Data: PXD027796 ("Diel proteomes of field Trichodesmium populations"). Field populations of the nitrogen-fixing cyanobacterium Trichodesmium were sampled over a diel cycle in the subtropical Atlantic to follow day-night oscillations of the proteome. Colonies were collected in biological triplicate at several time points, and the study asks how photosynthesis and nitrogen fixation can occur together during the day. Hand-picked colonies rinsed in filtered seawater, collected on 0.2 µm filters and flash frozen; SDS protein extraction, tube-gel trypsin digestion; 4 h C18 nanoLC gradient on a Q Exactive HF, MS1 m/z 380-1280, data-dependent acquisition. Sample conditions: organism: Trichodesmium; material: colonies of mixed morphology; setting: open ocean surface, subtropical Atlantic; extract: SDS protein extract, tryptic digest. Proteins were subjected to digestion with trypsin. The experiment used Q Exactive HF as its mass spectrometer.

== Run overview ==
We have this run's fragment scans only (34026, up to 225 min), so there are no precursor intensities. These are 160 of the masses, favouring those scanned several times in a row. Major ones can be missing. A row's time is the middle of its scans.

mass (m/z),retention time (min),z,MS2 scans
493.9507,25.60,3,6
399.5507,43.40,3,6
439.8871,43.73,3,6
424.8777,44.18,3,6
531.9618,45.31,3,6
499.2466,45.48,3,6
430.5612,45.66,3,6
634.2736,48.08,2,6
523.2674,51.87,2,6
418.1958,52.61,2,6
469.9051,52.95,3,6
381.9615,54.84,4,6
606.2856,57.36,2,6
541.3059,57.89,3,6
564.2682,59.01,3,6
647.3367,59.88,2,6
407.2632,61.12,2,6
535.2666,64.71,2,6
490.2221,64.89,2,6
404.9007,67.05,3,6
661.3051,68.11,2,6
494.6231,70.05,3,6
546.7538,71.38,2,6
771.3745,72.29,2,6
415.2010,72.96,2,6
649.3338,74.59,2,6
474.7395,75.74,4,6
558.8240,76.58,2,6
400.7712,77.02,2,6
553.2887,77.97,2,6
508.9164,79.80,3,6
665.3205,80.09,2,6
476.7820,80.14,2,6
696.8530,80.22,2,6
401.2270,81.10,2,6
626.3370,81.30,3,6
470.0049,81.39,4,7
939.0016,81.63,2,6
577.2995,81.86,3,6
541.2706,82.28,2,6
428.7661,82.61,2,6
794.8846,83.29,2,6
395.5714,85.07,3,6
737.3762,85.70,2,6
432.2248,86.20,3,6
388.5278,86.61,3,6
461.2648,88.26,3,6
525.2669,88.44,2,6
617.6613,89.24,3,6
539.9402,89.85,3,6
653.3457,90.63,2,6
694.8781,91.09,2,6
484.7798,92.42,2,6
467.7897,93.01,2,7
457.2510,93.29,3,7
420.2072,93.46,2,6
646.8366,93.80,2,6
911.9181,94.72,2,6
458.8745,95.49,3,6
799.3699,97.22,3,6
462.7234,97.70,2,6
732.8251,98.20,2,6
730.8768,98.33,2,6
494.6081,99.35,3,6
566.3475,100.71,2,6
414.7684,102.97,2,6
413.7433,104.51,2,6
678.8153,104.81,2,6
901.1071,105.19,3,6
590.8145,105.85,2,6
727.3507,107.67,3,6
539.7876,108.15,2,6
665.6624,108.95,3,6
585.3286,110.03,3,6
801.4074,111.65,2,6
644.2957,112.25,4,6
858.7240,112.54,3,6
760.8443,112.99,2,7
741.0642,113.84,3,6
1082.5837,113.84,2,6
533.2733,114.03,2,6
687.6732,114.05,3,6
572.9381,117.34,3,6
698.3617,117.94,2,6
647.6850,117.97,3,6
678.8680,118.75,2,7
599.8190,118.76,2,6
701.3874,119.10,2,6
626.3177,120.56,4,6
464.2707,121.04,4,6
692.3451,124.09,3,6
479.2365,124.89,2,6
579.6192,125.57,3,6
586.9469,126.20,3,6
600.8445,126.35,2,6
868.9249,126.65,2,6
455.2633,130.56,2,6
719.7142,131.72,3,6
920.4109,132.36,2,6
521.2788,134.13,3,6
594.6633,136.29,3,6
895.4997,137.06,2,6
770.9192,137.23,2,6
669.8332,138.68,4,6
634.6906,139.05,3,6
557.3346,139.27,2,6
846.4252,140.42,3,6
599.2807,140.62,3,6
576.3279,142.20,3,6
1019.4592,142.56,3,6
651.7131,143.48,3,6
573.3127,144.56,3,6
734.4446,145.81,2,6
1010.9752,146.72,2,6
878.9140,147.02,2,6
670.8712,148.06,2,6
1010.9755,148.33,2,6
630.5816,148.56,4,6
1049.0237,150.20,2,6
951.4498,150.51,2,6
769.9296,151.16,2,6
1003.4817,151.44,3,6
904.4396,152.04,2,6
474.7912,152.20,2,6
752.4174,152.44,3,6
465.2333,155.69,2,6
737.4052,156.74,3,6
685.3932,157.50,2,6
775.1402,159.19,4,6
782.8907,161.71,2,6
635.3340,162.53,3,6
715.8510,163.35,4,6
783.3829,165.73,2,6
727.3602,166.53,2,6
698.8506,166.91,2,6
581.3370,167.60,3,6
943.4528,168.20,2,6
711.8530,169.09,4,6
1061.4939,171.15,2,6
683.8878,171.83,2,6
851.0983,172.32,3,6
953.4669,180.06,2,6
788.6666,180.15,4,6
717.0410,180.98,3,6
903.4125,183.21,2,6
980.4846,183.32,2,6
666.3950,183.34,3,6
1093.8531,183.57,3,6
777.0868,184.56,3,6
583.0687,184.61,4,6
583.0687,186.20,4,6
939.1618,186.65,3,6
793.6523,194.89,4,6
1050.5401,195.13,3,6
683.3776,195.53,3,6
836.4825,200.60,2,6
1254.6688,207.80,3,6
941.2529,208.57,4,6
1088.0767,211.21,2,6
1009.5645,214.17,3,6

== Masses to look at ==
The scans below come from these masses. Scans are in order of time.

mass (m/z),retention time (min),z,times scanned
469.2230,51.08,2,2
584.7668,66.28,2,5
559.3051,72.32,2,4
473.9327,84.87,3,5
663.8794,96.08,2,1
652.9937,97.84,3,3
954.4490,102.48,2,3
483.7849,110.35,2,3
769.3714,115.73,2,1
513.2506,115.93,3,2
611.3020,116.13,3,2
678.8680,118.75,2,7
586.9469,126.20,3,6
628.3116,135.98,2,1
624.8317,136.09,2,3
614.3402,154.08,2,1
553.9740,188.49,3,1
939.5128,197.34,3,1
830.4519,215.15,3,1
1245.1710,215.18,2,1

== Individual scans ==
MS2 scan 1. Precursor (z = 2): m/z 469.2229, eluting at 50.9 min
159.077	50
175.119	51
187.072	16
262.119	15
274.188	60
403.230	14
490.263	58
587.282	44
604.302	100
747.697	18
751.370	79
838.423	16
Interpreted peaks:
mz,ion
175.119,y1 +R
274.188,y2 +V
403.230,y3 +E
490.263,y4 +S
604.302,y5 +N
751.370,y6 +F
187.072,b2 +GE
587.282,y5-NH3
159.077,a2
262.119,internal FN
Peptide candidates: {"GEFNSEVR": 0.99}

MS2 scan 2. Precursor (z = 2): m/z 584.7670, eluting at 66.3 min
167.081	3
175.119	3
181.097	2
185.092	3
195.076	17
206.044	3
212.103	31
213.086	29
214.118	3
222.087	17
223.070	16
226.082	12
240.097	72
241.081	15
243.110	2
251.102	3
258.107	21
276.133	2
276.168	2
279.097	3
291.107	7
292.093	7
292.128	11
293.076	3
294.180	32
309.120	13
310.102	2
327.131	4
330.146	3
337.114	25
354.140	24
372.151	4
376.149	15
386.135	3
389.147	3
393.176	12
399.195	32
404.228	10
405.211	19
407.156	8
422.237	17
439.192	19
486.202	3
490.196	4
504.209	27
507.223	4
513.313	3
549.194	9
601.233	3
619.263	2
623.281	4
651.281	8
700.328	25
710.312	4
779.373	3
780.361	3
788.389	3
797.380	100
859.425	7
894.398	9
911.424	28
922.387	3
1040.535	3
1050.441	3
Interpreted peaks:
mz,ion
294.180,y2 +FK
422.237,y3 +Q
700.328,y5 +DY
797.380,y6 +P
399.195,y6^2
911.424,y7 +N
258.107,b2 +EQ
372.151,b3 +N
276.168,y2-H2O
404.228,y3-H2O
405.211,y3-NH3
779.373,y6-H2O
780.361,y6-NH3
894.398,y7-NH3
240.097,b2-H2O
241.081,b2-NH3
354.140,b3-H2O
185.092,internal PD-CO
212.103,internal NP
213.086,internal PD
243.110,internal QN
251.102,internal DY-CO
276.133,internal QF
279.097,internal DY
292.128,internal YQ
327.131,internal NPD
376.149,internal PDY
407.156,internal DYQ
504.209,internal PDYQ
Peptide candidates: {"EQNPDYQFK": 0.80}

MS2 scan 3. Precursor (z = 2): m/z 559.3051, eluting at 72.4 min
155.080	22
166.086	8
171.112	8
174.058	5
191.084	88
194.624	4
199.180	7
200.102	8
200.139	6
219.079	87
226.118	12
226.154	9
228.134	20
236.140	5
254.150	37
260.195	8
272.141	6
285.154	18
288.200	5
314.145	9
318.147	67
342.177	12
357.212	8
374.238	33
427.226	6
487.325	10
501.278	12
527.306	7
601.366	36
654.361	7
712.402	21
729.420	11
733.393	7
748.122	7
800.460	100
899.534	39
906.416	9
Interpreted peaks:
mz,ion
260.195,y2 +IK
374.238,y3 +N
487.325,y4 +L
601.366,y5 +N
729.420,y6 +Q
800.460,y7 +A
899.534,y8 +V
219.079,b2 +M[+15.9949]A
318.147,b3 +V
357.212,y3-NH3
712.402,y6-NH3
155.080,b2-CH4SO
254.150,b3-CH4SO
191.084,a2
527.306,prec-CH4SO^2
171.112,internal AV
200.102,internal AQ
200.139,internal NL-CO
228.134,internal NL
314.145,internal AQN
342.177,internal NLN
427.226,internal AQNL
Peptide candidates: {"M[+15.9949]AVAQNLNIK": 0.99}

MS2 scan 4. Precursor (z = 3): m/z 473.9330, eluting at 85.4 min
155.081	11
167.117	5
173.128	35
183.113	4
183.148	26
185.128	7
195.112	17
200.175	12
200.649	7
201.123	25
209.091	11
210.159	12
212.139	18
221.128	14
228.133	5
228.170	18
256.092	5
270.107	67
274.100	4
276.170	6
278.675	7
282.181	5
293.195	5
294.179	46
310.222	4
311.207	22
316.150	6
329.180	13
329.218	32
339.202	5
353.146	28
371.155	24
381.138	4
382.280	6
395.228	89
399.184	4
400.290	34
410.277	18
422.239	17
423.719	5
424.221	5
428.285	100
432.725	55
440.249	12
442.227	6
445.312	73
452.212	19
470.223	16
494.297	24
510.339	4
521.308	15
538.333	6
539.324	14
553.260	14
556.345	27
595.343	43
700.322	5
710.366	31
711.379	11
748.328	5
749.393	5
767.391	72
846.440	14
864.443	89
Interpreted peaks:
mz,ion
294.179,y2 +FK
395.228,y3 +T
494.297,y4 +V
595.343,y5 +T
710.366,y6 +D
767.391,y7 +G
864.443,y8 +P
432.725,y8^2
228.170,b2 +KV
329.218,b3 +T
428.285,b4 +V
556.345,b5 +Q
278.675,b5^2
276.170,y2-H2O
846.440,y8-H2O
423.719,y8-H2O^2
210.159,b2-H2O
311.207,b3-H2O
410.277,b4-H2O
538.333,b5-H2O
200.175,a2
400.290,a4
155.081,internal PG
173.128,internal VT-CO
183.113,internal VT-H2O
201.123,internal VT
228.133,internal VQ
256.092,internal GDT-H2O
270.107,internal PGD
274.100,internal GDT
316.150,internal DTV
329.180,internal TVQ
371.155,internal PGDT
470.223,internal PGDTV
424.221,y8-H2O^2 iso1
Peptide candidates: {"KVTVQPGDTVTFK": 0.99}

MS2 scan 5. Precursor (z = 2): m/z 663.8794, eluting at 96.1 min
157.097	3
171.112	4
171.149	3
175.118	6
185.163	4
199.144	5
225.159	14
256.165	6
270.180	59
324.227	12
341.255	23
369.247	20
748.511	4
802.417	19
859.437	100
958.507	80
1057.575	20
Interpreted peaks:
mz,ion
175.118,y1 +R
802.417,y7
859.437,y8 +G
958.507,y9 +V
1057.575,y10 +V
157.097,b2 +VG
270.180,b3 +L
369.247,b4 +V
341.255,a4
171.112,internal GL
171.149,internal VV-CO
199.144,internal VV
256.165,internal VVG
Peptide candidates: {"VGLVVGGSNLQQR": 0.99}

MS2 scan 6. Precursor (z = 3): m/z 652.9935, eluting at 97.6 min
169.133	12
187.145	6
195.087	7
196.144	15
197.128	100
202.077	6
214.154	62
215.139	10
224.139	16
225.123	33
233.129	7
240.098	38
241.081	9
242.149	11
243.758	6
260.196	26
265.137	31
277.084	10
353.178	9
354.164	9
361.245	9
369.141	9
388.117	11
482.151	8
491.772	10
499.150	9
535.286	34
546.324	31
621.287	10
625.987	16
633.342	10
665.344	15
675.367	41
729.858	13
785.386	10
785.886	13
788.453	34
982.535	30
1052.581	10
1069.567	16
Interpreted peaks:
mz,ion
260.196,y2 +LK
361.245,y3 +T
546.324,y5 +GQ
675.367,y6 +E
788.453,y7 +I
982.535,y9 +GH
491.772,y9^2
1069.567,y10 +S
535.286,y10^2
665.344,y12^2 +M[+15.9949]L
729.858,y13^2 +E
242.149,b2 +QL
633.342,y12-CH4SO^2
785.386,y14-NH3^2
224.139,b2-H2O
225.123,b2-NH3
353.178,b3-H2O
354.164,b3-NH3
214.154,a2
187.145,internal TL-CO
195.087,internal GH
197.128,internal TL-H2O
215.139,internal TL
277.084,internal EM[+15.9949]
785.886,y14-NH3^2 iso1
Peptide candidates: {"QLEQEM[+15.9949]LSGHIEGQTLK": 0.99}

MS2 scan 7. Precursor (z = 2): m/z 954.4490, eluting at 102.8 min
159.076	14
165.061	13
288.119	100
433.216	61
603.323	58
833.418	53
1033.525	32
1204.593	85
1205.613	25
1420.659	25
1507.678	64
Interpreted peaks:
mz,ion
433.216,y4
603.323,y6 +GI
833.418,y8 +TE
1033.525,y10 +SI
1204.593,y12 +GN
1420.659,y14 +SE
1507.678,y15 +S
159.076,b2 +TG
288.119,b3 +E
Peptide candidates: {"TGEISSEGNSITEGIGNSR": 0.99}

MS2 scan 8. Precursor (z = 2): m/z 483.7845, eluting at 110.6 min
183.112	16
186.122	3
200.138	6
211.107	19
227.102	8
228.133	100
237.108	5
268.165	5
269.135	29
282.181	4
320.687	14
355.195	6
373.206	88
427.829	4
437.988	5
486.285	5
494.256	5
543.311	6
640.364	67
Interpreted peaks:
mz,ion
543.311,y5
640.364,y6 +P
320.687,y6^2
228.133,b2 +IN
186.122,y2-H2O
211.107,b2-NH3
200.138,a2
227.102,internal PE
268.165,internal LPG
Peptide candidates: {"INVPELPGK": 0.75}

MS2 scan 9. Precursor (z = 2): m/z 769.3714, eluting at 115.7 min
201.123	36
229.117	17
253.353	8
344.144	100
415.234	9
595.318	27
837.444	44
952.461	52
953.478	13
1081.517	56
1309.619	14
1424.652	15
Interpreted peaks:
mz,ion
595.318,y4
837.444,y6 +EI
952.461,y7 +D
1081.517,y8 +E
1309.619,y10 +DI
1424.652,y11 +D
229.117,b2 +ID
344.144,b3 +D
201.123,a2
Peptide candidates: {"IDDIEDEIYREK": 0.99}

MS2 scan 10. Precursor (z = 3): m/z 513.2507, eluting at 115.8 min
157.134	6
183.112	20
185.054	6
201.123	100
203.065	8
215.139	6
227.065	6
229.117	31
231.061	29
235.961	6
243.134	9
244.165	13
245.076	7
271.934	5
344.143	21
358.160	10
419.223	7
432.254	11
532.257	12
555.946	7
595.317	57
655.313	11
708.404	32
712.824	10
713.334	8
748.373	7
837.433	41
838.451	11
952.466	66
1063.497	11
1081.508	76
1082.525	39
Same neutral mass as scan 9, in a different charge state and at about the same time. Shared peaks include scan 9's b2, b3, y4, y6, y7 and y8.
Interpreted peaks:
mz,ion
432.254,y3 +REK
595.317,y4 +Y
708.404,y5 +I
837.433,y6 +E
419.223,y6^2
952.466,y7 +D
1081.508,y8 +E
655.313,y10^2 +DI
712.824,y11^2 +D
229.117,b2 +ID
344.143,b3 +D
1063.497,y8-H2O
532.257,y8-H2O^2
201.123,a2
203.065,internal DD-CO
215.139,internal IE-CO
227.065,internal ED-H2O
231.061,internal DD
243.134,internal IE
245.076,internal ED
358.160,internal DIE
Peptide candidates: {"IDDIEDEIYREK": 0.99}

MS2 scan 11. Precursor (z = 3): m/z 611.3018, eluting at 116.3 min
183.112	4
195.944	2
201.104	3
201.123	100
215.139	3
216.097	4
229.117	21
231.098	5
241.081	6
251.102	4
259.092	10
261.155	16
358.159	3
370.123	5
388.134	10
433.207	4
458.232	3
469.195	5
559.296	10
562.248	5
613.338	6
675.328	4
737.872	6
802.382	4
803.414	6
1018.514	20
Interpreted peaks:
mz,ion
261.155,y2 +NK
433.207,y4 +GD
562.248,y5 +E
675.328,y6 +I
803.414,y7 +K
1018.514,y9 +SQ
559.296,y10^2 +V
737.872,y13^2 +EEV
802.382,y14^2 +E
229.117,b2 +DL
358.159,b3 +E
469.195,b4-H2O
201.123,a2
216.097,internal SQ
231.098,internal EE-CO
241.081,internal EE-H2O
259.092,internal EE
370.123,internal EEE-H2O
388.134,internal EEE
Peptide candidates: {"DLEEEVVSQKIEGDNK": 0.99}

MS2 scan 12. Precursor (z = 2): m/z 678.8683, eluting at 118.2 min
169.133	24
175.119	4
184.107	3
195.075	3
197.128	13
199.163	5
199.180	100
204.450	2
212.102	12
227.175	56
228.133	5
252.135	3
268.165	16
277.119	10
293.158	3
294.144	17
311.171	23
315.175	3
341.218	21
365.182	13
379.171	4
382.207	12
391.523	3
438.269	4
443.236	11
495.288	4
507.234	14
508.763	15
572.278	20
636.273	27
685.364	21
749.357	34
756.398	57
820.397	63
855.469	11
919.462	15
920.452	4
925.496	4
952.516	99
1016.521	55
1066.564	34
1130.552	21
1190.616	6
Interpreted peaks:
mz,ion
175.119,y1 +R
379.171,y3 +GM[+15.9949]
507.234,y4 +Q
636.273,y5 +E
749.357,y6 +I
820.397,y7 +A
919.462,y8 +V
1016.521,y9 +P
508.763,y9^2
1130.552,y10 +N
227.175,b2 +LI
341.218,b3 +N
438.269,b4 +P
315.175,y3-CH4SO
443.236,y4-CH4SO
572.278,y5-CH4SO
685.364,y6-CH4SO
756.398,y7-CH4SO
855.469,y8-CH4SO
952.516,y9-CH4SO
1066.564,y10-CH4SO
199.180,a2
169.133,internal PV-CO
184.107,internal NP-CO
197.128,internal PV
212.102,internal NP
228.133,internal IN
268.165,internal PVA
311.171,internal NPV
382.207,internal NPVA
Peptide candidates: {"LINPVAIEQGM[+15.9949]R": 0.99}

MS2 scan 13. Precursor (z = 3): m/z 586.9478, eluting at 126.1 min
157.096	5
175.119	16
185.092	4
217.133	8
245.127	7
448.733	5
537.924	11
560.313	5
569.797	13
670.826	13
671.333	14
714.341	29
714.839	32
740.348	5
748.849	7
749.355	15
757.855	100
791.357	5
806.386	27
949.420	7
Interpreted peaks:
mz,ion
175.119,y1 +R
560.313,y5
569.797,y10^2
670.826,y12^2 +SD
714.341,y13^2 +S
757.855,y14^2 +S
806.386,y15^2 +P
537.924,y15^3
245.127,b2 +FP
748.849,y14-H2O^2
749.355,y14-NH3^2
217.133,a2
157.096,internal PS-CO
185.092,internal PS
671.333,y12^2 iso1
714.839,y13^2 iso1
Peptide candidates: {"FPSSSDLESVQGSIQR, carrying a sodium ion in place of a proton (+21.982 Da) at an undetermined site": 0.40}

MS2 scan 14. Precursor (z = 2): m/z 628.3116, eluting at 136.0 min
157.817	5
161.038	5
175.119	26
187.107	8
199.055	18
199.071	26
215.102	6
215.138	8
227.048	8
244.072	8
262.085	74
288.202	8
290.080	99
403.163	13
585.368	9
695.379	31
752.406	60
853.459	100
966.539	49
Interpreted peaks:
mz,ion
175.119,y1 +R
288.202,y2 +I
695.379,y5 +PYF
752.406,y6 +G
853.459,y7 +T
966.539,y8 +I
290.080,b2 +C[+57.0215]E
403.163,b3 +I
262.085,a2
215.138,internal IT
Peptide candidates: {"C[+57.0215]EITGPYFIR": 0.99}

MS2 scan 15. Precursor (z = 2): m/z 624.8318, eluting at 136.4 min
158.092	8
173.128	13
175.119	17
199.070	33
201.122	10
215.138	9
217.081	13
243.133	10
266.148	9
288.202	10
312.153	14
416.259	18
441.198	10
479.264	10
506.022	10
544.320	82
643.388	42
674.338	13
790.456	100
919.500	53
Interpreted peaks:
mz,ion
175.119,y1 +R
288.202,y2 +L
416.259,y3 +Q
544.320,y4 +Q
643.388,y5 +V
790.456,y6 +F
919.500,y7 +E
217.081,b2 +ES
158.092,y1-NH3
199.070,b2-H2O
312.153,b3-H2O
441.198,b4-H2O
173.128,internal SL-CO
201.122,internal SL
215.138,internal LE-CO
243.133,internal LE
Peptide candidates: {"ESLEFVQQLR": 0.99}

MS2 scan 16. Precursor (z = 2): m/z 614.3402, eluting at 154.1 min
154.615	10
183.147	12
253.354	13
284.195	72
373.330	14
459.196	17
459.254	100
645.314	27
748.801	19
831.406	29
Interpreted peaks:
mz,ion
459.254,y5
645.314,y7 +GE
831.406,y8 +W
284.195,b3 +GIL
Peptide candidates: {"GILLWGEPGTGK": 0.90}

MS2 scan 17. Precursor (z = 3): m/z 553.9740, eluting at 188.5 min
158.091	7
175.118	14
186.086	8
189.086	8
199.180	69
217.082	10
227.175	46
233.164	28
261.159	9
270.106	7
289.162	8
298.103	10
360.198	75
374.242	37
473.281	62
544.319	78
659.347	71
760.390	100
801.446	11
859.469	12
Interpreted peaks: -
Peptide candidates: none found

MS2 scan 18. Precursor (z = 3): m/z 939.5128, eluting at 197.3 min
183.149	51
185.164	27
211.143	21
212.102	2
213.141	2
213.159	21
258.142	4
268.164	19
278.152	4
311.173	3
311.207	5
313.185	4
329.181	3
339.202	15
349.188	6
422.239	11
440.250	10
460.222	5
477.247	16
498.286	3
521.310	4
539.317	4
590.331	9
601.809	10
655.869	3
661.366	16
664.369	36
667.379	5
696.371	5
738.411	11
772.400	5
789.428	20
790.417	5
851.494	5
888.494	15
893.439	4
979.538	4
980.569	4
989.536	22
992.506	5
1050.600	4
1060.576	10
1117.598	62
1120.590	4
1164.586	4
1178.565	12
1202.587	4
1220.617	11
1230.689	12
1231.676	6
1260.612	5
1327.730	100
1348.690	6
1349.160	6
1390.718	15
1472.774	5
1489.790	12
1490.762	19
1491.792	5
Interpreted peaks:
mz,ion
278.152,y2 +MK
349.188,y3 +A
477.247,y4 +Q
590.331,y5 +I
661.366,y6 +A
789.428,y7 +Q
888.494,y8 +V
989.536,y9 +T
1060.576,y10 +A
1117.598,y11 +G
1230.689,y12 +I
1327.730,y13 +P
664.369,y13^2
213.159,b2 +VL
498.286,b5 +N[+0.9840]GL
1220.617,b11
1390.718,b13 +LG
1489.790,b14 +V
460.222,y4-NH3
772.400,y7-NH3
1202.587,b11-H2O
601.809,b11-H2O^2
1472.774,b14-NH3
185.164,a2
183.149,internal PI-CO
211.143,internal PI
258.142,internal KE
268.164,internal PIG
313.185,internal QAI
329.181,internal TVQ
339.202,internal PIGA
440.250,internal PIGAT
539.317,internal PIGATV
Peptide candidates: {"VLN[+0.9840]GLKETYNSLGVPIGATVQAIQAMK": 0.90}

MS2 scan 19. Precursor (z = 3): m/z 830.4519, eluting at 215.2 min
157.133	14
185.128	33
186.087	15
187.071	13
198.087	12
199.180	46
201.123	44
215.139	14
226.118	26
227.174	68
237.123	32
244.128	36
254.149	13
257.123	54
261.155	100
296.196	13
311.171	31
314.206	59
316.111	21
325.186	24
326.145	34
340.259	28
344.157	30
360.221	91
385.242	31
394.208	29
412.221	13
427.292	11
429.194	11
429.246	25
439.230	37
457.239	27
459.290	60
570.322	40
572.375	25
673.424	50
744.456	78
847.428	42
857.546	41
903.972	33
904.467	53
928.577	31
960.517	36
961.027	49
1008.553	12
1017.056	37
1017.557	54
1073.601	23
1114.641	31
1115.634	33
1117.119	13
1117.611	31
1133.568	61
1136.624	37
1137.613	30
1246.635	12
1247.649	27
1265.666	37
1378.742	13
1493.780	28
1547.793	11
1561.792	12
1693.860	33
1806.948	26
Interpreted peaks:
mz,ion
261.155,y2 +NK
360.221,y3 +V
459.290,y4 +V
572.375,y5 +L
673.424,y6 +T
744.456,y7 +A
857.546,y8 +L
928.577,y9 +A
1136.624,y11 +GE[+21.9819]
1265.666,y12 +E
1378.742,y13 +I
1493.780,y14 +D
1693.860,y16 +AE
847.428,y16^2
1806.948,y17 +I
903.972,y17^2
960.517,y18^2 +I
1017.056,y19^2 +L
1073.601,y20^2 +L
1117.119,y21^2 +S
257.123,b3 +AGQ
344.157,b4 +S
457.239,b5 +L
570.322,b6 +L
244.128,y2-NH3
1247.649,y12-H2O
1008.553,y19-NH3^2
326.145,b4-H2O
439.230,b5-H2O
429.246,a5
157.133,internal IA-CO
185.128,internal IA
186.087,internal GQ
187.071,internal EG
199.180,internal LL-CO
201.123,internal SL
215.139,internal TL
227.174,internal LL
296.196,internal SLL-H2O
314.206,internal SLL
316.111,internal AED
340.259,internal LLI
385.242,internal ATLV
427.292,internal SLLI
429.194,internal IAED
904.467,y17^2 iso1
1017.557,y19^2 iso1
1117.611,y21^2 iso1
Peptide candidates: {"AGQSLLIIAEDIEGEALATLVVNK, carrying a sodium ion in place of a proton (+21.982 Da) at an undetermined site": 0.90}

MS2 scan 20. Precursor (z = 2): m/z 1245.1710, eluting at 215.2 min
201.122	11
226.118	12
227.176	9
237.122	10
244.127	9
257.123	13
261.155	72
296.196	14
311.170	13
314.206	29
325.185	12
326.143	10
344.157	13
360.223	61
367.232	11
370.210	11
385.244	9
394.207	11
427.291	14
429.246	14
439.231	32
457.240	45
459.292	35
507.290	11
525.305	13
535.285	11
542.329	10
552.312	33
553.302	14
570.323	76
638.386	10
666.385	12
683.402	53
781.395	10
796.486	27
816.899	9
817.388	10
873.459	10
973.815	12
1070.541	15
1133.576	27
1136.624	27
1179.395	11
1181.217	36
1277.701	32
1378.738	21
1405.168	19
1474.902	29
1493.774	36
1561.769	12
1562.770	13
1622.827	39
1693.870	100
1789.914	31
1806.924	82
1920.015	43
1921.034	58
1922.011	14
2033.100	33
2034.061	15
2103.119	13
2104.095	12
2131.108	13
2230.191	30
Same neutral mass as scan 19, in a different charge state and at about the same time. Recurring here: scan 19's y2, y3, y4, y11, y13, y14, y16 and y17.
Interpreted peaks:
mz,ion
261.155,y2 +NK
360.223,y3 +V
459.292,y4 +V
1136.624,y11
1378.738,y13 +IE
1493.774,y14 +D
1622.827,y15 +E
1693.870,y16 +A
1806.924,y17 +I
1920.015,y18 +I
2033.100,y19 +L
257.123,b3 +AGQ
344.157,b4 +S
457.240,b5 +L
570.323,b6 +L
683.402,b7 +I
796.486,b8 +I
1561.769,b15
244.127,y2-NH3
1789.914,y17-NH3
326.143,b4-H2O
439.231,b5-H2O
552.312,b6-H2O
553.302,b6-NH3
666.385,b7-NH3
429.246,a5
542.329,a6
201.122,internal SL
227.176,internal LL
296.196,internal SLL-H2O
314.206,internal SLL
385.244,internal ATLV
427.291,internal SLLI
1562.770,b15 iso1
1921.034,y18 iso1
Peptide candidates: {"AGQSLLIIAEDIEGEALATLVVNK plus a sodium ion in place of a proton (+21.982 Da), site not determined": 0.90}

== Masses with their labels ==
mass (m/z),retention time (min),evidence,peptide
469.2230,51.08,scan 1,GEFNSEVR
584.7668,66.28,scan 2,EQNPDYQFK (uncertain)
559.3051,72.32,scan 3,M[+15.9949]AVAQNLNIK
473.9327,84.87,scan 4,KVTVQPGDTVTFK
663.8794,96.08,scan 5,VGLVVGGSNLQQR
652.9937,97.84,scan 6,QLEQEM[+15.9949]LSGHIEGQTLK
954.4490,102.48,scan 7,TGEISSEGNSITEGIGNSR
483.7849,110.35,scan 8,INVPELPGK (uncertain)
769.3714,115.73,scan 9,IDDIEDEIYREK
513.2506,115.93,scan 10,IDDIEDEIYREK
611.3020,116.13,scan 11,DLEEEVVSQKIEGDNK
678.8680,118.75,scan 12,LINPVAIEQGM[+15.9949]R
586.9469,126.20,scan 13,FPSSSDLESVQGSIQR + a sodium ion in place of a proton (+21.982 Da) (site open) (only a guess)
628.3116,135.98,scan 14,C[+57.0215]EITGPYFIR
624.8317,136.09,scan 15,ESLEFVQQLR
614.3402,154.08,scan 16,GILLWGEPGTGK
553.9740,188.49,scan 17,no label
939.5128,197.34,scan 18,VLN[+0.9840]GLKETYNSLGVPIGATVQAIQAMK
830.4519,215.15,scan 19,"AGQSLLIIAEDIEGEALATLVVNK, carrying a sodium ion in place of a proton (+21.982 Da) at an undetermined site"
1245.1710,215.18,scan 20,AGQSLLIIAEDIEGEALATLVVNK + a sodium ion in place of a proton (+21.982 Da) (site open)